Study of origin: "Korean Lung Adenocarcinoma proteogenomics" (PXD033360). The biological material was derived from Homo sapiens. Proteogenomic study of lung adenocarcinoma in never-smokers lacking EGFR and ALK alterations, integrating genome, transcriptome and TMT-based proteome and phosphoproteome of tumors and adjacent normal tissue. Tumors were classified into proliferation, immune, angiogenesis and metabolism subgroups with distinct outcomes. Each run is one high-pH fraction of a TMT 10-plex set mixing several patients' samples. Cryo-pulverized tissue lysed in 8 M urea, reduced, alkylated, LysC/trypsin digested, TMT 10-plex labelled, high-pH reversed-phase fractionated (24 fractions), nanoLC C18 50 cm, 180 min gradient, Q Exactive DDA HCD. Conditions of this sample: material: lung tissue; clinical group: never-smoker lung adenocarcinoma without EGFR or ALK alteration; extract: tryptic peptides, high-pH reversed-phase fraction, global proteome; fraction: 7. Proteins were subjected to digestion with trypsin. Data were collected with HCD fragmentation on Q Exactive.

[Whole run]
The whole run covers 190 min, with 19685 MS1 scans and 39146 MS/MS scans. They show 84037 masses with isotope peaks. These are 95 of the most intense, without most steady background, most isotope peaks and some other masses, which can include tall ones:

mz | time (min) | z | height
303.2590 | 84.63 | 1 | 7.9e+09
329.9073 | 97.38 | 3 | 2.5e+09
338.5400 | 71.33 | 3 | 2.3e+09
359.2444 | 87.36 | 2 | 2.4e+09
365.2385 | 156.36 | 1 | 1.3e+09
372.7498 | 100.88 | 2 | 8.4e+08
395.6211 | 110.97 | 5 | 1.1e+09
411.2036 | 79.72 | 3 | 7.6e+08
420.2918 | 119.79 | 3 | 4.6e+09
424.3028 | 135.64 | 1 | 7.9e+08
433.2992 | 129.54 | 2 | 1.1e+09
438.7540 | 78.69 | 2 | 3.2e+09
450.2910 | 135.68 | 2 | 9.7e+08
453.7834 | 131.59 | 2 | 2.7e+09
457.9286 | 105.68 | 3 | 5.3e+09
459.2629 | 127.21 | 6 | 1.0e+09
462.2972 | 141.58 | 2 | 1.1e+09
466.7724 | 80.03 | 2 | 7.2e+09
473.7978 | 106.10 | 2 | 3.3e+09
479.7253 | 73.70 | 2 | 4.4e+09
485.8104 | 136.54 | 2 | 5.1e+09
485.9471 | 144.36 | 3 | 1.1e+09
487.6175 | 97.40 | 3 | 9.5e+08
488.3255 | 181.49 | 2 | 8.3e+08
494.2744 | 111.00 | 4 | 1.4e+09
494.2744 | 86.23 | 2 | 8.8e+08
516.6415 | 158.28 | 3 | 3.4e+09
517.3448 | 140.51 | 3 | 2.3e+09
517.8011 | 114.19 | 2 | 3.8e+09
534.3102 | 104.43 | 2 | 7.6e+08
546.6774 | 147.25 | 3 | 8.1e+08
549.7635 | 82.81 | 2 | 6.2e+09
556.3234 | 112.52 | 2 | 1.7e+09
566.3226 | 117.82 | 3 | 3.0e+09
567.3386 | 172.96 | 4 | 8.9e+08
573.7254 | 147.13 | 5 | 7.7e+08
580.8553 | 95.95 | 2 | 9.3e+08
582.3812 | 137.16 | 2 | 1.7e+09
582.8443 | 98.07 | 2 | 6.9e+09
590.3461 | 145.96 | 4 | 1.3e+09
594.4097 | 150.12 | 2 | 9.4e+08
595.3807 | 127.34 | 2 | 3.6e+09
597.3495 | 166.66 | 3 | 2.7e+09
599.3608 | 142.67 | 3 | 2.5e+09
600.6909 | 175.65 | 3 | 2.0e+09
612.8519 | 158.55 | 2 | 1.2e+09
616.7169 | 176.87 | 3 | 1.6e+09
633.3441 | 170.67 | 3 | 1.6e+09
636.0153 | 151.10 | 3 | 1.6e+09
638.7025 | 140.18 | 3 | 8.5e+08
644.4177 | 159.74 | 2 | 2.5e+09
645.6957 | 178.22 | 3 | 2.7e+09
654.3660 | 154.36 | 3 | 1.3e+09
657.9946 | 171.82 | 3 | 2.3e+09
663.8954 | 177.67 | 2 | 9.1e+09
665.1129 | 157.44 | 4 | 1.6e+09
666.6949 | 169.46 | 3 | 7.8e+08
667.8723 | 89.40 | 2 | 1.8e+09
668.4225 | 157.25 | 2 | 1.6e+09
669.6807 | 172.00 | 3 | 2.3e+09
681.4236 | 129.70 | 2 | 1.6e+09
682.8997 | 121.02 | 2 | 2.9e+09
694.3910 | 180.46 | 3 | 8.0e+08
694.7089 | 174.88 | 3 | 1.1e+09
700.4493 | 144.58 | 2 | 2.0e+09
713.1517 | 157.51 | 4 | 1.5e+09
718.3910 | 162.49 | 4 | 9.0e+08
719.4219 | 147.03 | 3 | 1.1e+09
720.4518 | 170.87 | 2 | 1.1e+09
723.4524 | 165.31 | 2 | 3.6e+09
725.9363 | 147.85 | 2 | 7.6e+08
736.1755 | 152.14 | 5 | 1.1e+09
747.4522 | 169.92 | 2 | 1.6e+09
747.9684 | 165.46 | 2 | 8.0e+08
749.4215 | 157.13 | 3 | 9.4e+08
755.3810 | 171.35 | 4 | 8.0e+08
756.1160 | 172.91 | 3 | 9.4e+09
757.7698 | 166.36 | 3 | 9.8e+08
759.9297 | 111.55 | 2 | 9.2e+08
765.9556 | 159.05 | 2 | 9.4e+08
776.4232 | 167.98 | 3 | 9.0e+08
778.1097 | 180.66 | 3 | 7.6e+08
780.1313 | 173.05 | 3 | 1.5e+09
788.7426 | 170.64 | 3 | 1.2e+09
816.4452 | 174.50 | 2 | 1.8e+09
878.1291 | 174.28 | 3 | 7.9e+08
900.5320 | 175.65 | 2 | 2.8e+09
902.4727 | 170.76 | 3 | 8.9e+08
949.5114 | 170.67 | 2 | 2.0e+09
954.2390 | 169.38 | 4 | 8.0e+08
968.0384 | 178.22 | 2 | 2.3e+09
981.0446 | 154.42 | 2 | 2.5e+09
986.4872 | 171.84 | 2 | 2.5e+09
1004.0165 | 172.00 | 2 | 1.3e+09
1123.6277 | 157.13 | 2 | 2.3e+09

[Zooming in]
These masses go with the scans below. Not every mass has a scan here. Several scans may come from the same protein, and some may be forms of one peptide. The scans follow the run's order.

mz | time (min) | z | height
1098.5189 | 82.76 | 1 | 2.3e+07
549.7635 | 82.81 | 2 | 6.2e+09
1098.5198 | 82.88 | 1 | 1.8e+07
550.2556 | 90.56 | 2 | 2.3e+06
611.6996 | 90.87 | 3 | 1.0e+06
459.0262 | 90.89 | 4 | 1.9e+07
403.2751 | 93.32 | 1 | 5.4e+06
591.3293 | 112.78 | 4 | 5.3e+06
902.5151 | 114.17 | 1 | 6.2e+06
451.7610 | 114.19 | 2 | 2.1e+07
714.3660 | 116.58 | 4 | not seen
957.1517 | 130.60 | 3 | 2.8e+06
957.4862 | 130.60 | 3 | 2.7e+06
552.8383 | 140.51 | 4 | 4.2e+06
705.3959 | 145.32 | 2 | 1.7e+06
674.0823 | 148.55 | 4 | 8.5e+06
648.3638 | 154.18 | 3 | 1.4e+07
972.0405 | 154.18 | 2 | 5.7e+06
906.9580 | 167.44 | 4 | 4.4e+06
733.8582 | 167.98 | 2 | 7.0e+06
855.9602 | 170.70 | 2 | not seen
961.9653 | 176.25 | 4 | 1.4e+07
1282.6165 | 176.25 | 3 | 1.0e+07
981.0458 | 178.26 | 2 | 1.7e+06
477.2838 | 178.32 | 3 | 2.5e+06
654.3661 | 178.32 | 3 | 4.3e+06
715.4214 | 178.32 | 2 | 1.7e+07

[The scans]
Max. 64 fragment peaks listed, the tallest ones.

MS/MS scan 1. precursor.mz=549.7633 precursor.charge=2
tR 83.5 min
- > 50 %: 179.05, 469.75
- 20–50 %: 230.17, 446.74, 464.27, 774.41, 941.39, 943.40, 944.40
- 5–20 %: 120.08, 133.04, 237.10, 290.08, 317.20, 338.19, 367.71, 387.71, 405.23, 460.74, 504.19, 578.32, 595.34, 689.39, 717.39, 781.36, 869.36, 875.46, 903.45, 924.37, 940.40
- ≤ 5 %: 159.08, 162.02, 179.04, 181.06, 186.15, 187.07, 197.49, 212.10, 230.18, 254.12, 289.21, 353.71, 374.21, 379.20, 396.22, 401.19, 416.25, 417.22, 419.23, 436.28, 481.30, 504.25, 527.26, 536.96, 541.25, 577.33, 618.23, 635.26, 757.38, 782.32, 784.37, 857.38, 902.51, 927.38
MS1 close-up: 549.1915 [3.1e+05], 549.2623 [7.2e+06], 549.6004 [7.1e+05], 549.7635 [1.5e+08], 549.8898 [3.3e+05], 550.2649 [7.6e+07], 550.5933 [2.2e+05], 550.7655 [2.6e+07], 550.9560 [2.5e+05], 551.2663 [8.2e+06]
Assigned peaks:
* 179.05 = y1 +C[+57.0215]
* 635.26 = y5
* 782.32 = y6 +F
* 317.20 = b1 +[+229.1629]-S
* 464.27 = b2 +F
* 578.32 = b3 +N
* 367.71 = b4++ +R
* 396.22 = b5++ +G
* 460.74 = b6++ +E
* 290.08 = y2-H2O
* 504.19 = y4-NH3
* 618.23 = y5-NH3
* 717.39 = b4-NH3
* 774.41 = b5-NH3
* 387.71 = b5-NH3++
* 903.45 = b6-NH3
* 289.21 = a1
* 436.28 = a2
* 541.25 = precursor-NH3++
* 120.08 = immonium F
* 133.04 = immonium C(cam)
* 230.17 = tag ion
Best match: [+229.1629]-SFNRGEC[+57.0215], confident
From: Immunoglobulin kappa light chain (P0DOX7) (or a close relative)

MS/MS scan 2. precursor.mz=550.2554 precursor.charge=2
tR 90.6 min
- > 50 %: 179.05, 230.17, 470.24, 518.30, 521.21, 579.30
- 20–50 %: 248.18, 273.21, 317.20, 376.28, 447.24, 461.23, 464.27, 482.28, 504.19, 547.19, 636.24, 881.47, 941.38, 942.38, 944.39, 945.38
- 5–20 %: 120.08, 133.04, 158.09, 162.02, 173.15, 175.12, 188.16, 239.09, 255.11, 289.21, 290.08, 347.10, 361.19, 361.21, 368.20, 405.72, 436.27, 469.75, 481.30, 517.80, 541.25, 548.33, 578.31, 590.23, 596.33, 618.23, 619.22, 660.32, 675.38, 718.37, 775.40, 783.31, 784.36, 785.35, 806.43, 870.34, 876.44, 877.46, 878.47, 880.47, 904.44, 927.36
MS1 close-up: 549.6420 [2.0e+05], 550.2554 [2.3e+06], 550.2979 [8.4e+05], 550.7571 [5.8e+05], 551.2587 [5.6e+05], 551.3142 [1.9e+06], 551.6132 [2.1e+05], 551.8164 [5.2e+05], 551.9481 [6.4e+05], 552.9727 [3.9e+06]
Against scan 1, this peptide measures about 0.98 Da heavier. The peaks in common include scan 1's b1, b2 and y1. Shifted by that mass, divided by the ion's charge: that scan's b3 to 579.30, b4++ to 368.20, b6++ to 461.23, y5 to 636.24, y6 to 783.31.
Assigned peaks:
* 179.05 = y1 +C[+57.0215]
* 521.21 = y4 +RGE
* 636.24 = y5 +N[+0.9840]
* 783.31 = y6 +F
* 317.20 = b1 +[+229.1629]-S
* 464.27 = b2 +F
* 579.30 = b3 +N[+0.9840]
* 368.20 = b4++ +R
* 461.23 = b6++ +GE
* 290.08 = y2-H2O
* 347.10 = y3-H2O
* 504.19 = y4-NH3
* 618.23 = y5-H2O
* 619.22 = y5-NH3
* 718.37 = b4-NH3
* 775.40 = b5-NH3
* 904.44 = b6-NH3
* 289.21 = a1
* 436.27 = a2
* 541.25 = precursor-H2O++
* 120.08 = immonium F
* 133.04 = immonium C(cam)
* 230.17 = tag ion
Best match: [+229.1629]-SFN[+0.9840]RGEC[+57.0215], confident
From: Immunoglobulin kappa light chain (P0DOX7) (or a close relative)

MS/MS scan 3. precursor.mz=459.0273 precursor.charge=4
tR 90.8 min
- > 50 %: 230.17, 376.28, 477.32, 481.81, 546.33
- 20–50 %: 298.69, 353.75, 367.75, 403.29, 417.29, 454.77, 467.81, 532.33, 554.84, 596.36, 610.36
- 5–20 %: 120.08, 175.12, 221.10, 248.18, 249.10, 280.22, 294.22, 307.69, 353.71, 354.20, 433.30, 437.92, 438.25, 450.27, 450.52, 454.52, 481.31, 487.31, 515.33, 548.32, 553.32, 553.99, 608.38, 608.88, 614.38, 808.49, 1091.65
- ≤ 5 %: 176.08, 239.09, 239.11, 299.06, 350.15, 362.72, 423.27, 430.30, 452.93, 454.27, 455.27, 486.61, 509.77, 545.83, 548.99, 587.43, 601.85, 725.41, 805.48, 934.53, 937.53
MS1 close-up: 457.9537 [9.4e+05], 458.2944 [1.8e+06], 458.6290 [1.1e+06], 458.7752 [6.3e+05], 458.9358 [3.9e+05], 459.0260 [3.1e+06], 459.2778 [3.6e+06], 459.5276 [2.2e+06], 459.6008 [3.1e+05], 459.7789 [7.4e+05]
Assigned peaks:
* 376.28 = y1 +K[+229.1629]
* 477.32 = y2 +T
* 614.38 = y3 +H
* 307.69 = y3++
* 587.43 = b1 +[+229.1629]-K[+229.1629]
* 294.22 = b1++
* 367.75 = b2++ +F
* 417.29 = b3++ +V
* 481.81 = b4++ +E
* 1091.65 = b5 +E
* 546.33 = b5++
* 610.36 = b6++ +Q
* 452.93 = b7+++ +H
* 486.61 = b8+++ +T
* 298.69 = y3-H2O++
* 725.41 = y4-NH3
* 362.72 = y4-H2O++
* 601.85 = b6-NH3++
* 454.52 = precursor-H2O++++
* 454.77 = precursor-NH3++++
* 221.10 = int(HT-H2O)
* 239.11 = int(HT)
* 120.08 = immonium F
* 230.17 = tag ion
Best match: [+229.1629]-K[+229.1629]FVEEQHTK[+229.1629], confident
From: Synapse-associated protein 1 (SYAP1, Q96A49)

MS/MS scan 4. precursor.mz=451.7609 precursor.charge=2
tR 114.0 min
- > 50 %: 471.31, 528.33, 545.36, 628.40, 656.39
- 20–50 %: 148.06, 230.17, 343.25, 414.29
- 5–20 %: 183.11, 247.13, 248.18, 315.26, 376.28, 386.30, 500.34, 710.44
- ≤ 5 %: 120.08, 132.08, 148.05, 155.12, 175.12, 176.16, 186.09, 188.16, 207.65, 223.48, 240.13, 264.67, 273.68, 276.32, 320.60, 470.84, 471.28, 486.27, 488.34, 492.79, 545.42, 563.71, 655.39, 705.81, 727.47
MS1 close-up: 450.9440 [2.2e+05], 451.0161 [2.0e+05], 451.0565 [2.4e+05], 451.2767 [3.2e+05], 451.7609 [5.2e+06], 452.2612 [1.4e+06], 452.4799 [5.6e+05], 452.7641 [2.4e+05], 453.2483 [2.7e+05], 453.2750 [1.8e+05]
Assigned peaks:
* 148.06 = y1 +E
* 247.13 = y2 +V
* 343.25 = b1 +[+229.1629]-L
* 414.29 = b2 +A
* 471.31 = b3 +G
* 528.33 = b4 +G
* 656.39 = b5 +Q
* 315.26 = a1
* 386.30 = a2
* 500.34 = a4
* 628.40 = a5
* 186.09 = int(GQ)
* 230.17 = tag ion
Best match: [+229.1629]-LAGGQVE, confident
From: Alpha-endosulfine (ENSA, O43768)

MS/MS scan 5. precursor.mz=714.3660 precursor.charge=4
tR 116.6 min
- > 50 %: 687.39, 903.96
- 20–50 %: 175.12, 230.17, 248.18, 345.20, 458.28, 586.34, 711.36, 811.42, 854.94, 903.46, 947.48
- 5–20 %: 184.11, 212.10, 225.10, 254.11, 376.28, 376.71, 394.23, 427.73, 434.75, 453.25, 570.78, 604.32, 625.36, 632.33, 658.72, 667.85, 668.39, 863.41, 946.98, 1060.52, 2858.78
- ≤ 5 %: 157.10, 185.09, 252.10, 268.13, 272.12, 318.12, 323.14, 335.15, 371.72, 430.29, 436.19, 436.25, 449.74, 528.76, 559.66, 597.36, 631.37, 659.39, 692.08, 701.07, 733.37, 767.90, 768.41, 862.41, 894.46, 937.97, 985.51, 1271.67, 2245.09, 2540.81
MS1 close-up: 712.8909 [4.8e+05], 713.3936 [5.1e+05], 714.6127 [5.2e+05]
Assigned peaks:
* 175.12 = y1 +R
* 335.15 = y2 +C[+57.0215]
* 436.19 = y3 +T
* 453.25 = y7++
* 632.33 = y11++
* 667.85 = y12++ +A
* 711.36 = y13++ +S
* 767.90 = y14++ +L
* 345.20 = b1 +[+229.1629]-D
* 458.28 = b2 +I
* 586.34 = b3 +Q
* 318.12 = y2-NH3
* 1060.52 = y9-NH3
* 430.29 = a2
* 254.11 = int(SPS-H2O)
* 272.12 = int(SPS)
* 230.17 = tag ion
* 768.41 = y14++ M+1
Best match: [+229.1629]-DIQMTQSPSTLSASVGDRVTITC[+57.0215]R picked at isotope +2, tentative / [+229.1629]-DIQMTQ[+0.9840]SPSTLSASVGDRVTITC[+57.0215]R picked at isotope +1, doubtful
Deamidation and a 13C precursor both add about 1 Da.
From: Immunoglobulin kappa light chain (P0DOX7) (or a close relative)

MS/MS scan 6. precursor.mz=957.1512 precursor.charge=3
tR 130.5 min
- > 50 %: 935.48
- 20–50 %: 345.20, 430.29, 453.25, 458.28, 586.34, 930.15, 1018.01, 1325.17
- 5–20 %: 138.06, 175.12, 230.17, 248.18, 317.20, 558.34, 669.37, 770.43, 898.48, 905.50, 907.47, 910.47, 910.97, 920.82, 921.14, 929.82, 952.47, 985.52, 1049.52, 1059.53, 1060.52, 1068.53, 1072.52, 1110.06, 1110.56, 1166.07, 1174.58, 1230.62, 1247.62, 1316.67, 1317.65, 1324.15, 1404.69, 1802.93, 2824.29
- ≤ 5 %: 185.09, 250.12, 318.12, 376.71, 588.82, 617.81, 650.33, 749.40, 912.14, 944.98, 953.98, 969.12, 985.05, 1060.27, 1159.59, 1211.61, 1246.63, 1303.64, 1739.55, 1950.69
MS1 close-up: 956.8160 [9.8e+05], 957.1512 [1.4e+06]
Assigned peaks:
* 175.12 = y1 +R
* 650.33 = y5
* 749.40 = y6 +V
* 905.50 = y7 +R
* 453.25 = y7++
* 588.82 = y10++ +VGD
* 910.47 = y17++
* 953.98 = y18++ +S
* 1018.01 = y19++ +Q
* 1068.53 = y20++ +T
* 345.20 = b1 +[+229.1629]-D
* 458.28 = b2 +I
* 586.34 = b3 +Q
* 1049.52 = b7
* 1060.52 = b18++
* 1110.06 = b19++ +V
* 318.12 = y2-NH3
* 1059.53 = y9-H2O
* 1159.59 = y10-NH3
* 1246.63 = y11-NH3
* 1316.67 = y12-H2O
* 1317.65 = y12-NH3
* 1404.69 = y13-NH3
* 1802.93 = y17-NH3
* 944.98 = y18-H2O++
* 669.37 = b4-CH4SO
* 770.43 = b5-CH4SO
* 898.48 = b6-CH4SO
* 985.52 = b7-CH4SO
* 317.20 = a1
* 430.29 = a2
* 558.34 = a3
* 935.48 = precursor-CH4SO+++
* 185.09 = int(SP)
* 230.17 = tag ion
* 910.97 = y17++ M+1
* 1110.56 = b19++ M+1
Best match: [+229.1629]-DIQM[+15.9949]TQSPSTLSASVGDRVTITC[+57.0215]R picked at isotope +1, confident
From: Immunoglobulin kappa light chain (P0DOX7) (or a close relative)

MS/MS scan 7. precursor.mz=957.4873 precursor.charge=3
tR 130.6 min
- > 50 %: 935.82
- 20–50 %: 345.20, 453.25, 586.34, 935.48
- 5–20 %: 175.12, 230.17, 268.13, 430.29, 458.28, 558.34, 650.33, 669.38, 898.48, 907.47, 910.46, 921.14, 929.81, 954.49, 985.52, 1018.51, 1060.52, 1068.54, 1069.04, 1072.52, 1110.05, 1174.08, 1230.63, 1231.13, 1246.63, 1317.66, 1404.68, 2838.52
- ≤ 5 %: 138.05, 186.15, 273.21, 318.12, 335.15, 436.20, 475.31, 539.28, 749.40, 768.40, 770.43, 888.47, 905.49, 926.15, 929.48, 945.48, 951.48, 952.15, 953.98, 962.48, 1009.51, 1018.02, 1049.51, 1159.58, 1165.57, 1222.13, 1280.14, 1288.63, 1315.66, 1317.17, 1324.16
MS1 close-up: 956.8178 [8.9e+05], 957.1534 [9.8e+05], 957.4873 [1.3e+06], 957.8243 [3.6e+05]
Assigned peaks:
* 175.12 = y1 +R
* 335.15 = y2 +C[+57.0215]
* 436.20 = y3 +T
* 650.33 = y5 +TI
* 749.40 = y6 +V
* 905.49 = y7 +R
* 453.25 = y7++
* 539.28 = y9++ +GD
* 910.46 = y17++
* 953.98 = y18++ +S
* 1018.02 = y19++ +Q
* 1068.54 = y20++ +T
* 345.20 = b1 +[+229.1629]-D
* 458.28 = b2 +I
* 586.34 = b3 +Q
* 962.48 = b6 +M[+15.9949]TQ
* 1049.51 = b7 +S
* 1060.52 = b18++
* 1110.05 = b19++ +V
* 318.12 = y2-NH3
* 888.47 = y7-NH3
* 1159.58 = y10-NH3
* 1246.63 = y11-NH3
* 1317.66 = y12-NH3
* 1404.68 = y13-NH3
* 945.48 = y18-NH3++
* 1009.51 = y19-NH3++
* 669.38 = b4-CH4SO
* 898.48 = b6-CH4SO
* 985.52 = b7-CH4SO
* 430.29 = a2
* 558.34 = a3
* 935.48 = precursor-CH4SO+++
* 230.17 = tag ion
* 935.82 = precursor-CH4SO+++ M+1
* 954.49 = y18++ M+1
* 1018.51 = y19++ M+1
* 1069.04 = y20++ M+1
Best match: [+229.1629]-DIQM[+15.9949]TQSPSTLSASVGDRVTITC[+57.0215]R picked at isotope +2, confident
From: Immunoglobulin kappa light chain (P0DOX7) (or a close relative)

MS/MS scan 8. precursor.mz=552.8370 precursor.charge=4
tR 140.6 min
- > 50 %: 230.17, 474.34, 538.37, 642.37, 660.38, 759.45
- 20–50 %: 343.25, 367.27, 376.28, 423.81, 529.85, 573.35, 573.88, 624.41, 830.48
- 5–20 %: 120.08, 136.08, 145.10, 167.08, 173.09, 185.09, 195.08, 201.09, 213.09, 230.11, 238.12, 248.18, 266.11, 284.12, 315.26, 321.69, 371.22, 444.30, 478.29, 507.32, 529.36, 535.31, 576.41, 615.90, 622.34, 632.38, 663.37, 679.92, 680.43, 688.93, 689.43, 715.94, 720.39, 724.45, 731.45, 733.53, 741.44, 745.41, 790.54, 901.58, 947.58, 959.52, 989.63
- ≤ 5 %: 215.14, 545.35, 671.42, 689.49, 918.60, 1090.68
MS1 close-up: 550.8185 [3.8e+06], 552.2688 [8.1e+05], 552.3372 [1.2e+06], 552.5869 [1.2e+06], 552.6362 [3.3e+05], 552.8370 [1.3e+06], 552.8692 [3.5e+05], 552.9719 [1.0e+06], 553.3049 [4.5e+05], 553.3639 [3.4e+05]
Assigned peaks:
* 376.28 = y1 +K[+229.1629]
* 733.53 = y2 +K[+229.1629]
* 367.27 = y2++
* 423.81 = y3++ +I
* 474.34 = y4++ +T
* 538.37 = y5++ +Q
* 573.88 = y6++ +A
* 624.41 = y7++ +T
* 688.93 = y8++ +E
* 724.45 = y9++ +A
* 343.25 = b1 +[+229.1629]-I
* 444.30 = b2 +T
* 573.35 = b3 +E
* 660.38 = b4 +S
* 759.45 = b5 +V
* 830.48 = b6 +A
* 959.52 = b7 +E
* 529.36 = y5-H2O++
* 529.85 = y5-NH3++
* 615.90 = y7-NH3++
* 679.92 = y8-H2O++
* 715.94 = y9-NH3++
* 642.37 = b4-H2O
* 741.44 = b5-H2O
* 315.26 = a1
* 545.35 = a3
* 632.38 = a4
* 731.45 = a5
* 145.10 = int(TA-CO)
* 173.09 = int(TA)
* 201.09 = int(AE)
* 215.14 = int(TI)
* 230.11 = int(QT)
* 230.17 = tag ion
* 680.43 = y8-H2O++ M+1
* 689.43 = y8++ M+1
Best match: [+229.1629]-ITESVAETAQTIK[+229.1629]K[+229.1629] picked at isotope +2, confident
From: Synapse-associated protein 1 (SYAP1, Q96A49)

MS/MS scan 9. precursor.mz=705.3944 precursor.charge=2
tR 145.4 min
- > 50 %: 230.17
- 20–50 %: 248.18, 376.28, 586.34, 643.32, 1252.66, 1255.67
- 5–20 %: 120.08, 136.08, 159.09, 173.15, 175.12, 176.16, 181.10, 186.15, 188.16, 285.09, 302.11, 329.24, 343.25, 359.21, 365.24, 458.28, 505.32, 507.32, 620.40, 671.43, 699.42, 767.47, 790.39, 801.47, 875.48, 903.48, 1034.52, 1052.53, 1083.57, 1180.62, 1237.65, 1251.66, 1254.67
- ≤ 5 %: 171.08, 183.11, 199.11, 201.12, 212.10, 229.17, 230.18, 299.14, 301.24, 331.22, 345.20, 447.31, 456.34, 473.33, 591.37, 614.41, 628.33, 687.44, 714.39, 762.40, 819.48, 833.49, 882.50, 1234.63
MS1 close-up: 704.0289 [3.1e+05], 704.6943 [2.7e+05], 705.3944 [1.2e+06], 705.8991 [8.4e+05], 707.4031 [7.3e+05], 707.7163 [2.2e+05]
Assigned peaks:
* 376.28 = y1 +K[+229.1629]
* 507.32 = y2 +M
* 620.40 = y3 +L
* 767.47 = y4 +F
* 882.50 = y5 +D
* 1083.57 = y8 +GGS
* 643.32 = b5
* 790.39 = b6 +F
* 903.48 = b7 +L
* 1034.52 = b8 +M
* 762.40 = a6
* 875.48 = a7
* 120.08 = immonium F
* 230.17 = tag ion
Best match: [+229.1629]-PGGSDFLMK[+229.1629], confident
From: Alpha-endosulfine (ENSA, O43768)

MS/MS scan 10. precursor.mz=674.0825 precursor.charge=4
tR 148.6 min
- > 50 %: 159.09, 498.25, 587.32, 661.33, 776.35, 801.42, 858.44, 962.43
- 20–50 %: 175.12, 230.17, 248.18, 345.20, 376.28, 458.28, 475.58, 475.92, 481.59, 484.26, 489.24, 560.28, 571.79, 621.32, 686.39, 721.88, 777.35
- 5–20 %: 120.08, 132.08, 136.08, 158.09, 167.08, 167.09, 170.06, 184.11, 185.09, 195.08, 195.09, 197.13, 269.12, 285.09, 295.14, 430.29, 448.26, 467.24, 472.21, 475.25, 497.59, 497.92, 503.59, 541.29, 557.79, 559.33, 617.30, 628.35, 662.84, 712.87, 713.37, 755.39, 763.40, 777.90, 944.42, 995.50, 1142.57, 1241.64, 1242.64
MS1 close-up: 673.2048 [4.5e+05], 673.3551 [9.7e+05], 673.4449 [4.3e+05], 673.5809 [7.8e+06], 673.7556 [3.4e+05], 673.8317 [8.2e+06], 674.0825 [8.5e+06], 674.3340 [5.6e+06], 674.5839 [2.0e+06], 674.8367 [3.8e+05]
Assigned peaks:
* 175.12 = y1 +R
* 489.24 = y4 +GQE
* 560.28 = y5 +A
* 661.33 = y6 +T
* 776.35 = y7 +D
* 962.43 = y8 +W
* 345.20 = b1 +[+229.1629]-D
* 458.28 = b2 +L
* 587.32 = b3 +E
* 686.39 = b4 +V
* 801.42 = b5 +D
* 858.44 = b6 +G
* 995.50 = b7 +H
* 498.25 = b7++
* 1142.57 = b8 +F
* 571.79 = b8++
* 1241.64 = b9 +V
* 621.32 = b9++
* 158.09 = y1-NH3
* 472.21 = y4-NH3
* 944.42 = y8-H2O
* 662.84 = b10-H2O++
* 430.29 = a2
* 559.33 = a3
* 167.09 = int(GH-CO)
* 195.09 = int(GH)
* 120.08 = immonium F
* 159.09 = immonium W
* 230.17 = tag ion
* 1242.64 = b9 M+1
Best match: [+229.1629]-DLEVDGHFVTM[+15.9949]QIWDTAGQER picked at isotope +1, fairly confident
From: Ras-related protein Rab-9A (RAB9A, P51151)

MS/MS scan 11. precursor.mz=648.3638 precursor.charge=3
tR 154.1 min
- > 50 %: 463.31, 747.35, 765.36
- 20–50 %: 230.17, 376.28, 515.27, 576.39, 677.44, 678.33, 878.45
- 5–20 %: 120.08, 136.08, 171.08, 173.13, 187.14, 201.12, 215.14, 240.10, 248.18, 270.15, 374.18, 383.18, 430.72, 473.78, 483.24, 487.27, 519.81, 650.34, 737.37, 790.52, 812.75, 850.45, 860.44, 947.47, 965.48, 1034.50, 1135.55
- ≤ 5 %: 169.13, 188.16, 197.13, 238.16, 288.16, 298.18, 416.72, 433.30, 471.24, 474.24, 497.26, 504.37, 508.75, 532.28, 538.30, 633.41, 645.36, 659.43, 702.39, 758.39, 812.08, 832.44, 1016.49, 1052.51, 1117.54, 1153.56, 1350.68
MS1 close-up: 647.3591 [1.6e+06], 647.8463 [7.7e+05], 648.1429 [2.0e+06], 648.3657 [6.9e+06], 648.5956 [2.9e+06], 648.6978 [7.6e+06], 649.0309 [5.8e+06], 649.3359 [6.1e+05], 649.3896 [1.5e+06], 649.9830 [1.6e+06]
Assigned peaks:
* 376.28 = y1 +K[+229.1629]
* 463.31 = y2 +S
* 576.39 = y3 +L
* 677.44 = y4 +T
* 790.52 = y5 +L
* 515.27 = b3 +[+229.1629]-D[-18.0106]ST
* 678.33 = b4 +Y
* 765.36 = b5 +S
* 878.45 = b6 +L
* 965.48 = b7 +S
* 1052.51 = b8 +S
* 1153.56 = b9 +T
* 659.43 = y4-H2O
* 497.26 = b3-H2O
* 747.35 = b5-H2O
* 860.44 = b6-H2O
* 947.47 = b7-H2O
* 1034.50 = b8-H2O
* 1135.55 = b9-H2O
* 487.27 = a3
* 650.34 = a4
* 737.37 = a5
* 850.45 = a6
* 173.13 = int(SL-CO)
* 187.14 = int(TL-CO)
* 197.13 = int(TL-H2O)
* 201.12 = int(SL)
* 215.14 = int(TL)
* 270.15 = int(SLS-H2O)
* 288.16 = int(SLS)
* 136.08 = immonium Y
* 230.17 = tag ion
Best match: [+229.1629]-D[-18.0106]STYSLSSTLTLSK[+229.1629], tentative / [+229.1629]-DS[-18.0106]TYSLSSTLTLSK[+229.1629], doubtful / [+229.1629]-DST[-18.0106]YSLSSTLTLSK[+229.1629], doubtful
Too few site-determining ions to place the modification firmly.
From: Immunoglobulin kappa light chain (P0DOX7) (or a close relative)

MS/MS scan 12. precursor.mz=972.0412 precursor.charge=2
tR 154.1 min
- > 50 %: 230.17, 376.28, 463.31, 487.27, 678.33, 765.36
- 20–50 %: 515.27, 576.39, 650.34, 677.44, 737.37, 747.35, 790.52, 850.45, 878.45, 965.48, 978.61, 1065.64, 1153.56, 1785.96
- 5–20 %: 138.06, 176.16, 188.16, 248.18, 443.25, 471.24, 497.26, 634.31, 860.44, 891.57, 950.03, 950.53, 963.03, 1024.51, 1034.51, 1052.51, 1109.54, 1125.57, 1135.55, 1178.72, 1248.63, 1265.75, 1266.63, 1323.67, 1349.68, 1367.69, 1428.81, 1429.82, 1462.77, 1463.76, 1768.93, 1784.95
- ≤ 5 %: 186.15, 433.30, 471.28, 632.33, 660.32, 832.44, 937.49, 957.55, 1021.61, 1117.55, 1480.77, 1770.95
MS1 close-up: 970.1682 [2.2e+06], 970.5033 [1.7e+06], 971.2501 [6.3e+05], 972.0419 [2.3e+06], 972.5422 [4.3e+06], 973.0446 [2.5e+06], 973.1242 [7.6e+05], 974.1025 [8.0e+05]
Assigned peaks:
* 376.28 = y1 +K[+229.1629]
* 463.31 = y2 +S
* 576.39 = y3 +L
* 677.44 = y4 +T
* 790.52 = y5 +L
* 891.57 = y6 +T
* 978.61 = y7 +S
* 1065.64 = y8 +S
* 1178.72 = y9 +L
* 1265.75 = y10 +S
* 1428.81 = y11 +Y
* 515.27 = b3 +[+229.1629]-D[-18.0106]ST
* 678.33 = b4 +Y
* 765.36 = b5 +S
* 878.45 = b6 +L
* 965.48 = b7 +S
* 1052.51 = b8 +S
* 1153.56 = b9 +T
* 1266.63 = b10 +L
* 1367.69 = b11 +T
* 1480.77 = b12 +L
* 497.26 = b3-H2O
* 660.32 = b4-H2O
* 747.35 = b5-H2O
* 860.44 = b6-H2O
* 1034.51 = b8-H2O
* 1135.55 = b9-H2O
* 1248.63 = b10-H2O
* 1349.68 = b11-H2O
* 1462.77 = b12-H2O
* 487.27 = a3
* 650.34 = a4
* 737.37 = a5
* 850.45 = a6
* 937.49 = a7
* 1024.51 = a8
* 1125.57 = a9
* 963.03 = precursor-H2O++
* 230.17 = tag ion
* 1429.82 = y11 M+1
* 1463.76 = b12-H2O M+1
Best match: [+229.1629]-D[-18.0106]STYSLSSTLTLSK[+229.1629], tentative / [+229.1629]-DS[-18.0106]TYSLSSTLTLSK[+229.1629], doubtful / [+229.1629]-DST[-18.0106]YSLSSTLTLSK[+229.1629], doubtful
Too few site-determining ions to place the modification firmly.
From: Immunoglobulin kappa light chain (P0DOX7) (or a close relative)

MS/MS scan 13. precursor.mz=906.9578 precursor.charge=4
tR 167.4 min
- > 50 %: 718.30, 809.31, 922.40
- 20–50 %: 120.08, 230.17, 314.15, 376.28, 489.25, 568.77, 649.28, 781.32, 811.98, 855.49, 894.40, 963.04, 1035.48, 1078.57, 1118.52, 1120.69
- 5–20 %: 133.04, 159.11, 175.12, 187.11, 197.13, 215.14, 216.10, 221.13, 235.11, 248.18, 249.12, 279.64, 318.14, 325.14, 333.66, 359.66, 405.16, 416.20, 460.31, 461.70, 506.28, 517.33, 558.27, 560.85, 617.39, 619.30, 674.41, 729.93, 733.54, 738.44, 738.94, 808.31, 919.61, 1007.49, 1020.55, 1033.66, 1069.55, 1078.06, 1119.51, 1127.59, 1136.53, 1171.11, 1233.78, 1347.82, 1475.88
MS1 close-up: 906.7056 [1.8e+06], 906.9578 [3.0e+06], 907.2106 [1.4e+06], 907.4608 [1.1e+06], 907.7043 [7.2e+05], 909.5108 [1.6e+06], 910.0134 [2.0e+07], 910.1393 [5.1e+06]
Assigned peaks:
* 376.28 = y1 +K[+229.1629]
* 733.54 = y2 +K[+229.1629]
* 919.61 = y3 +W
* 460.31 = y3++
* 1033.66 = y4 +N
* 517.33 = y4++
* 1120.69 = y5 +S
* 560.85 = y5++
* 1233.78 = y6 +L
* 617.39 = y6++
* 1347.82 = y7 +N
* 674.41 = y7++
* 1475.88 = y8 +Q
* 738.44 = y8++
* 811.98 = y9++ +F
* 855.49 = y10++ +S
* 963.04 = y12++ +SQ
* 1020.55 = y13++ +D
* 1078.06 = y14++ +D
* 1127.59 = y15++ +V
* 1171.11 = y16++ +S
* 489.25 = b3 +[+229.1629]-GSD
* 649.28 = b4 +C[+57.0215]
* 809.31 = b5 +C[+57.0215]
* 922.40 = b6 +L
* 1035.48 = b7 +L
* 1136.53 = b8 +T
* 729.93 = y8-NH3++
* 1069.55 = y14-NH3++
* 1118.52 = b8-H2O
* 781.32 = a5
* 894.40 = a6
* 1007.49 = a7
* 159.11 = int(SV-CO)
* 187.11 = int(SV)
* 197.13 = int(LT-H2O)
* 215.14 = int(LT)
* 216.10 = int(SQ)
* 221.13 = int(TF-CO)
* 235.11 = int(FS)
* 249.12 = int(TF)
* 120.08 = immonium F
* 133.04 = immonium C(cam)
* 230.17 = tag ion
* 738.94 = y8++ M+1
* 1078.57 = y14++ M+1
Best match: [+229.1629]-GSDC[+57.0215]C[+57.0215]LLTFSVDDSQSFQNLSNWK[+229.1629]K[+229.1629] picked at isotope +1, confident
From: Ras-related protein Rab-9A (RAB9A, P51151)

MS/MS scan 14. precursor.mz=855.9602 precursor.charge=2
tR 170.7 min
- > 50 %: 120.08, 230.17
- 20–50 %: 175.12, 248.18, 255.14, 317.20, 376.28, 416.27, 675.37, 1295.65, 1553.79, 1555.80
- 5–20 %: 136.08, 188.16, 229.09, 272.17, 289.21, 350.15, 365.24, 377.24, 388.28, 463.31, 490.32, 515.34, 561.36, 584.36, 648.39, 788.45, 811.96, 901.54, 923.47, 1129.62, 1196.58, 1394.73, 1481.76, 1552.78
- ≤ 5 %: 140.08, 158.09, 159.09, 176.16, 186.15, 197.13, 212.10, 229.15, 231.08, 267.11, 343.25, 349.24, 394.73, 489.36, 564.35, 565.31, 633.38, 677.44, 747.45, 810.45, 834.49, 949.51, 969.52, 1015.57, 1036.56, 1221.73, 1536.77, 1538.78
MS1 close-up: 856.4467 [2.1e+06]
Assigned peaks:
* 175.12 = y1 +R
* 272.17 = y2 +P
* 923.47 = y7
* 1036.56 = y8 +L
* 1196.58 = y9 +C[+57.0215]
* 1295.65 = y10 +V
* 1394.73 = y11 +V
* 317.20 = b1 +[+229.1629]-S
* 416.27 = b2 +V
* 515.34 = b3 +V
* 675.37 = b4 +C[+57.0215]
* 788.45 = b5 +L
* 901.54 = b6 +L
* 1015.57 = b7 +N
* 1129.62 = b8 +N
* 158.09 = y1-NH3
* 255.14 = y2-NH3
* 289.21 = a1
* 388.28 = a2
* 229.09 = int(NN)
* 120.08 = immonium F
* 136.08 = immonium Y
* 230.17 = tag ion
Best match: [+229.1629]-SVVC[+57.0215]LLNNFYPR, confident
From: Immunoglobulin kappa light chain (P0DOX7) (or a close relative)

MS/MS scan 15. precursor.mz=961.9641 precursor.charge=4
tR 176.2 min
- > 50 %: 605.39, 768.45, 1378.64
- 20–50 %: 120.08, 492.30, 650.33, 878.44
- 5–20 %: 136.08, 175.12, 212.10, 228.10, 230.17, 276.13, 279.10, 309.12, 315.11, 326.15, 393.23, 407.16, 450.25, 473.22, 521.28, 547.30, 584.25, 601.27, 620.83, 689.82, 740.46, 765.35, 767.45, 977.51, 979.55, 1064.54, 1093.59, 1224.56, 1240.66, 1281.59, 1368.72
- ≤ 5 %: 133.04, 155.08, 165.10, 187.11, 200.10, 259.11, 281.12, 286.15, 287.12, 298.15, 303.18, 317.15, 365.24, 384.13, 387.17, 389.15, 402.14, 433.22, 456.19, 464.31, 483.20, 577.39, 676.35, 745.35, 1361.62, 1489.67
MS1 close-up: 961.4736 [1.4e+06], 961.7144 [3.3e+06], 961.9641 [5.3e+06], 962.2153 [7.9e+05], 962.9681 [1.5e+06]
Assigned peaks:
* 175.12 = y1 +R
* 303.18 = y2 +Q
* 450.25 = y3 +F
* 521.28 = y4 +A
* 650.33 = y5 +E
* 765.35 = y6 +D
* 878.44 = y7 +L
* 977.51 = y8 +V
* 1064.54 = y9 +S
* 1224.56 = y10 +C[+57.0215]
* 1281.59 = y11 +G
* 1378.64 = y12 +P
* 689.82 = y12++
* 1489.67 = y26++
* 393.23 = b1 +[+229.1629]-Y
* 492.30 = b2 +V
* 605.39 = b3 +L
* 768.45 = b4 +Y
* 979.55 = b6 +PN
* 1093.59 = b7 +N
* 1240.66 = b8 +F
* 1368.72 = b9 +Q
* 286.15 = y2-NH3
* 433.22 = y3-NH3
* 1361.62 = y12-NH3
* 365.24 = a1
* 464.31 = a2
* 577.39 = a3
* 740.46 = a4
* 155.08 = int(PG)
* 187.11 = int(VS)
* 200.10 = int(AQ)
* 212.10 = int(PN)
* 276.13 = int(FQ)
* 279.10 = int(YD)
* 315.11 = int(PGC[+57.0215])
* 317.15 = int(SSAA)
* 326.15 = int(PNN)
* 402.14 = int(PGC[+57.0215]S)
* 407.16 = int(QYD)
* 473.22 = int(PNNF)
* 601.27 = int(PNNFQ)
* 120.08 = immonium F
* 133.04 = immonium C(cam)
* 136.08 = immonium Y
* 230.17 = tag ion
Best match: [+229.1629]-YVLYPNNFQFQYDVSSAAQPGC[+57.0215]SVLDEAFQR picked at isotope +2, fairly confident
From: Beta-hexosaminidase subunit alpha (HEXA, P06865)

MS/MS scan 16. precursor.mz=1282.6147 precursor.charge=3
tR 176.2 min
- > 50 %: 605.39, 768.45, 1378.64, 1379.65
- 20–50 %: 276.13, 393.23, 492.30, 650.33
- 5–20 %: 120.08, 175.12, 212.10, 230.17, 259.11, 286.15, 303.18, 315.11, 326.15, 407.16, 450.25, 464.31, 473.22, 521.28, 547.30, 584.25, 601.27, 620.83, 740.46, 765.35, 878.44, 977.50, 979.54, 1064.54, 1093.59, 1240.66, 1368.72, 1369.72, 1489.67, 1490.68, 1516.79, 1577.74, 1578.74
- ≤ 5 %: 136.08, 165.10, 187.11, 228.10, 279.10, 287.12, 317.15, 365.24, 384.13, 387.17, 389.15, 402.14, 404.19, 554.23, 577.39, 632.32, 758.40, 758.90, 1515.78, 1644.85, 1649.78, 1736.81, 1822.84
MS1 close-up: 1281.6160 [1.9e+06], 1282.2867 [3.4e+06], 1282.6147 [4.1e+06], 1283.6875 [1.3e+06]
Assigned peaks:
* 175.12 = y1 +R
* 303.18 = y2 +Q
* 450.25 = y3 +F
* 521.28 = y4 +A
* 650.33 = y5 +E
* 765.35 = y6 +D
* 878.44 = y7 +L
* 977.50 = y8 +V
* 1064.54 = y9 +S
* 1378.64 = y12 +PGC[+57.0215]
* 1577.74 = y14 +AQ
* 1822.84 = y17 +SSA
* 393.23 = b1 +[+229.1629]-Y
* 492.30 = b2 +V
* 605.39 = b3 +L
* 768.45 = b4 +Y
* 979.54 = b6 +PN
* 1093.59 = b7 +N
* 1240.66 = b8 +F
* 1368.72 = b9 +Q
* 1515.78 = b10 +F
* 286.15 = y2-NH3
* 632.32 = y5-H2O
* 1489.67 = y13-NH3
* 365.24 = a1
* 464.31 = a2
* 577.39 = a3
* 740.46 = a4
* 187.11 = int(VS)
* 212.10 = int(PN)
* 276.13 = int(FQ)
* 279.10 = int(YD)
* 315.11 = int(PGC[+57.0215])
* 317.15 = int(SSAA)
* 326.15 = int(PNN)
* 402.14 = int(PGC[+57.0215]S)
* 473.22 = int(PNNF)
* 601.27 = int(PNNFQ)
* 120.08 = immonium F
* 136.08 = immonium Y
* 230.17 = tag ion
* 1369.72 = b9 M+1
* 1379.65 = y12 M+1
* 1490.68 = y13-NH3 M+1
* 1516.79 = b10 M+1
* 1578.74 = y14 M+1
Best match: [+229.1629]-YVLYPNNFQFQ[+0.9840]YDVSSAAQPGC[+57.0215]SVLDEAFQR picked at isotope +2, tentative / [+229.1629]-YVLYPNNFQFQYDVSSAAQPGC[+57.0215]SVLDEAFQR picked at isotope +3, doubtful / [+229.1629]-YVLYPNNFQFQYDVSSAAQ[+0.9840]PGC[+57.0215]SVLDEAFQR picked at isotope +2, doubtful
Deamidation and a 13C precursor both add about 1 Da.
From: Beta-hexosaminidase subunit alpha (HEXA, P06865)

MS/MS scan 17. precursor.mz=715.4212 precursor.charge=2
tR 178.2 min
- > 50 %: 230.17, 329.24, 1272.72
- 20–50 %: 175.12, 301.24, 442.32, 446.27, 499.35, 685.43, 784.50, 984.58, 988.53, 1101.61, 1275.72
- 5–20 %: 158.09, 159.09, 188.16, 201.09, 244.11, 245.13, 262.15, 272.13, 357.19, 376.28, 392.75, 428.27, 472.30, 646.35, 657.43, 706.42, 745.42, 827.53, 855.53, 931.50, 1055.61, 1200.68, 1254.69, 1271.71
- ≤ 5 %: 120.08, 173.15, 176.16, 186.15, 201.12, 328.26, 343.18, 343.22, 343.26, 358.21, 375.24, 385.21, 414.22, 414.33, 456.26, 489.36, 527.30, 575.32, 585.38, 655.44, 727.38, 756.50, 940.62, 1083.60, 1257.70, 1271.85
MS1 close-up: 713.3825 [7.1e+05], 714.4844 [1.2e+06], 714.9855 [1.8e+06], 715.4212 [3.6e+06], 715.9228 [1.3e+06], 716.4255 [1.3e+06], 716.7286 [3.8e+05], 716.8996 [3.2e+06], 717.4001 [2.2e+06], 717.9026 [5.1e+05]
Assigned peaks:
* 175.12 = y1 +R
* 262.15 = y2 +S
* 375.24 = y3 +L
* 446.27 = y4 +A
* 575.32 = y5 +E
* 646.35 = y6 +A
* 745.42 = y7 +V
* 931.50 = y8 +W
* 988.53 = y9 +G
* 1101.61 = y10 +L
* 329.24 = b1 +[+229.1629]-V
* 442.32 = b2 +L
* 499.35 = b3 +G
* 685.43 = b4 +W
* 784.50 = b5 +V
* 855.53 = b6 +A
* 984.58 = b7 +E
* 1055.61 = b8 +A
* 158.09 = y1-NH3
* 245.13 = y2-NH3
* 358.21 = y3-NH3
* 428.27 = y4-H2O
* 1083.60 = y10-H2O
* 301.24 = a1
* 414.33 = a2
* 657.43 = a4
* 756.50 = a5
* 706.42 = precursor-H2O++
* 201.09 = int(AE)
* 201.12 = int(LS)
* 244.11 = int(GW)
* 272.13 = int(AEA)
* 343.18 = int(GWV)
* 357.19 = int(LGW)
* 385.21 = int(AEAL)
* 414.22 = int(GWVA)
* 456.26 = int(LGWV)
* 159.09 = immonium W
* 230.17 = tag ion
Best match: [+229.1629]-VLGWVAEALSR, confident
From: Transient receptor potential cation channel subfamily M member 4 (TRPM4, Q8TD43)

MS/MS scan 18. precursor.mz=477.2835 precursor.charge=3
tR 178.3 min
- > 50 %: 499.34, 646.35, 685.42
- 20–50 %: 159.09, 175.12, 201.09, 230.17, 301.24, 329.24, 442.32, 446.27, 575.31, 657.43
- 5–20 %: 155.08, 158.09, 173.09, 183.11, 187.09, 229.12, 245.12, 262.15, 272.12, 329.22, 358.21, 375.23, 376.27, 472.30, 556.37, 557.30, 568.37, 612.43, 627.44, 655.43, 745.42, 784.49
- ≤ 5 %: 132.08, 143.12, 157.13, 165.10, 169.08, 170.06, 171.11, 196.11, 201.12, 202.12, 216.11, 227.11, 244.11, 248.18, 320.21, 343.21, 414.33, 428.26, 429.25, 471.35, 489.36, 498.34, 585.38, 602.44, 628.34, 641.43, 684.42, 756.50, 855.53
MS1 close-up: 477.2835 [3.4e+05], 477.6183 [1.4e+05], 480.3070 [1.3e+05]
Same neutral mass as scan 17, in a different charge state and at about the same time. Shared peaks include scan 17's b6, y1, y2, y3, y4, y5, y6 and y7.
Assigned peaks:
* 175.12 = y1 +R
* 262.15 = y2 +S
* 375.23 = y3 +L
* 446.27 = y4 +A
* 575.31 = y5 +E
* 646.35 = y6 +A
* 745.42 = y7 +V
* 329.24 = b1 +[+229.1629]-V
* 442.32 = b2 +L
* 499.34 = b3 +G
* 685.42 = b4 +W
* 784.49 = b5 +V
* 855.53 = b6 +A
* 158.09 = y1-NH3
* 245.12 = y2-NH3
* 358.21 = y3-NH3
* 428.26 = y4-H2O
* 429.25 = y4-NH3
* 557.30 = y5-H2O
* 628.34 = y6-H2O
* 301.24 = a1
* 414.33 = a2
* 471.35 = a3
* 657.43 = a4
* 756.50 = a5
* 143.12 = int(LG-CO)
* 171.11 = int(LG)
* 173.09 = int(AE-CO)
* 183.11 = int(LS-H2O)
* 201.09 = int(AE)
* 201.12 = int(LS)
* 216.11 = int(GW-CO)
* 244.11 = int(GW)
* 272.12 = int(AEA)
* 159.09 = immonium W
* 230.17 = tag ion
Best match: [+229.1629]-VLGWVAEALSR, confident
From: Transient receptor potential cation channel subfamily M member 4 (TRPM4, Q8TD43)

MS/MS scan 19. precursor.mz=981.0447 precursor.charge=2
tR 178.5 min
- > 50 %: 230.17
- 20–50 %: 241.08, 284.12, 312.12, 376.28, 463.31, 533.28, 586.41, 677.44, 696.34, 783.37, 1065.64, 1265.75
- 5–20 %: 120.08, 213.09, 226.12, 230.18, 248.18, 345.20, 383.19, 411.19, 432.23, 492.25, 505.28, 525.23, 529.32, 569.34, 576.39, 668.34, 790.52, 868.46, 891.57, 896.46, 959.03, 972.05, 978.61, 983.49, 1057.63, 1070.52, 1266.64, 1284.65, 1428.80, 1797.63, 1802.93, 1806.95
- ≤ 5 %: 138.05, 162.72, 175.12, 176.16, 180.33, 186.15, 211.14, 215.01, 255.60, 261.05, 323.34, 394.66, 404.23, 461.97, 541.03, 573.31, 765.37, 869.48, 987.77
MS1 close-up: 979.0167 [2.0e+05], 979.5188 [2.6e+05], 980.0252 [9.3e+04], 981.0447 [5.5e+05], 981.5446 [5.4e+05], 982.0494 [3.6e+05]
Assigned peaks:
* 376.28 = y1 +K[+229.1629]
* 463.31 = y2 +S
* 576.39 = y3 +L
* 677.44 = y4 +T
* 790.52 = y5 +L
* 891.57 = y6 +T
* 978.61 = y7 +S
* 1065.64 = y8 +S
* 1265.75 = y10 +SL
* 1428.80 = y11 +Y
* 345.20 = b1 +[+229.1629]-D
* 432.23 = b2 +S
* 533.28 = b3 +T
* 696.34 = b4 +Y
* 783.37 = b5 +S
* 896.46 = b6 +L
* 983.49 = b7 +S
* 1070.52 = b8 +S
* 1284.65 = b10 +TL
* 765.37 = b5-H2O
* 1266.64 = b10-H2O
* 404.23 = a2
* 505.28 = a3
* 668.34 = a4
* 868.46 = a6
* 972.05 = precursor-H2O++
* 230.17 = tag ion
Best match: [+229.1629]-DSTYSLSSTLTLSK[+229.1629], confident
From: Immunoglobulin kappa light chain (P0DOX7) (or a close relative)

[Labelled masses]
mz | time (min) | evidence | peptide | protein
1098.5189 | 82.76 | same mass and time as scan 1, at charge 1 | [+229.1629]-SFNRGEC[+57.0215] | Immunoglobulin kappa light chain (P0DOX7) (or a close relative)
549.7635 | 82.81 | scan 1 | [+229.1629]-SFNRGEC[+57.0215] | Immunoglobulin kappa light chain (P0DOX7) (or a close relative)
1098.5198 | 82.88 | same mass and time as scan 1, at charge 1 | [+229.1629]-SFNRGEC[+57.0215] | Immunoglobulin kappa light chain (P0DOX7) (or a close relative)
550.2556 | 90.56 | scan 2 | [+229.1629]-SFN[+0.9840]RGEC[+57.0215] | Immunoglobulin kappa light chain (P0DOX7) (or a close relative)
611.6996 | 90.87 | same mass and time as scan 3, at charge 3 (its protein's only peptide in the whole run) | [+229.1629]-K[+229.1629]FVEEQHTK[+229.1629] | SYAP1 (rests on one peptide)
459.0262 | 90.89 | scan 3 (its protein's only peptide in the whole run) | [+229.1629]-K[+229.1629]FVEEQHTK[+229.1629] | SYAP1 (rests on one peptide)
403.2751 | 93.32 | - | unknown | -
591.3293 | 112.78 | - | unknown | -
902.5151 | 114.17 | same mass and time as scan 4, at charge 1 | [+229.1629]-LAGGQVE | ENSA
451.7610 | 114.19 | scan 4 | [+229.1629]-LAGGQVE | ENSA
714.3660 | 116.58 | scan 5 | [+229.1629]-DIQMTQSPSTLSASVGDRVTITC[+57.0215]R picked at isotope +2 (uncertain) | Immunoglobulin kappa light chain (P0DOX7) (or a close relative)
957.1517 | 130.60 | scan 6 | [+229.1629]-DIQM[+15.9949]TQSPSTLSASVGDRVTITC[+57.0215]R picked at isotope +1 | Immunoglobulin kappa light chain (P0DOX7) (or a close relative)
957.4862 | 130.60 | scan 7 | [+229.1629]-DIQM[+15.9949]TQSPSTLSASVGDRVTITC[+57.0215]R picked at isotope +2 | Immunoglobulin kappa light chain (P0DOX7) (or a close relative)
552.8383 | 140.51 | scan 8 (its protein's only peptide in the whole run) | [+229.1629]-ITESVAETAQTIK[+229.1629]K[+229.1629] picked at isotope +2 | SYAP1 (rests on one peptide)
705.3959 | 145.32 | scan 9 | [+229.1629]-PGGSDFLMK[+229.1629] | ENSA
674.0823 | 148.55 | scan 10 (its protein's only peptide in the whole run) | [+229.1629]-DLEVDGHFVTM[+15.9949]QIWDTAGQER picked at isotope +1 | RAB9A (rests on one peptide)
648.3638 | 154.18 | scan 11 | [+229.1629]-D[-18.0106]STYSLSSTLTLSK[+229.1629] (site uncertain) | Immunoglobulin kappa light chain (P0DOX7) (or a close relative)
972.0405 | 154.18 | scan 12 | [+229.1629]-D[-18.0106]STYSLSSTLTLSK[+229.1629] (site uncertain) | Immunoglobulin kappa light chain (P0DOX7) (or a close relative)
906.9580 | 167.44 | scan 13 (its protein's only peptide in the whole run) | [+229.1629]-GSDC[+57.0215]C[+57.0215]LLTFSVDDSQSFQNLSNWK[+229.1629]K[+229.1629] picked at isotope +1 | RAB9A (rests on one peptide)
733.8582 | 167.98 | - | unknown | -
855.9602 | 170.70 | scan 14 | [+229.1629]-SVVC[+57.0215]LLNNFYPR | Immunoglobulin kappa light chain (P0DOX7) (or a close relative)
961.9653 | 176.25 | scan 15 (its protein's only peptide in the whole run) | [+229.1629]-YVLYPNNFQFQYDVSSAAQPGC[+57.0215]SVLDEAFQR picked at isotope +2 | HEXA (rests on one peptide)
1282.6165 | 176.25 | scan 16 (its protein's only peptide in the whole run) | [+229.1629]-YVLYPNNFQFQ[+0.9840]YDVSSAAQPGC[+57.0215]SVLDEAFQR picked at isotope +2 (uncertain) | HEXA (rests on one peptide)
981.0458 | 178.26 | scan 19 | [+229.1629]-DSTYSLSSTLTLSK[+229.1629] | Immunoglobulin kappa light chain (P0DOX7) (or a close relative)
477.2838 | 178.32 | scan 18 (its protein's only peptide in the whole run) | [+229.1629]-VLGWVAEALSR | TRPM4 (rests on one peptide)
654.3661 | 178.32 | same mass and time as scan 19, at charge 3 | [+229.1629]-DSTYSLSSTLTLSK[+229.1629] | Immunoglobulin kappa light chain (P0DOX7) (or a close relative)
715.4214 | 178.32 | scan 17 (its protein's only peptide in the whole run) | [+229.1629]-VLGWVAEALSR | TRPM4 (rests on one peptide)

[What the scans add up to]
- Scans 1, 2, 5, 6, 7, 11, 12, 14 and 19: 4 peptides of Immunoglobulin kappa light chain (P0DOX7). These scans cover residues 1-24, 131-142, 170-183 and 208-214 of its 214 residues. Each could also come from a close relative.
- Scans 3 and 8: 2 peptides of Synapse-associated protein 1 (SYAP1, Q96A49). These scans cover residues 72-85 and 110-118 of its 352 residues.
- Scans 4 and 9: 2 peptides of Alpha-endosulfine (ENSA, O43768). These scans cover residues 48-56 and 115-121 of its 121 residues.
- Scans 10 and 13: 2 peptides of Ras-related protein Rab-9A (RAB9A, P51151). These scans cover residues 48-68 and 79-103 of its 201 residues.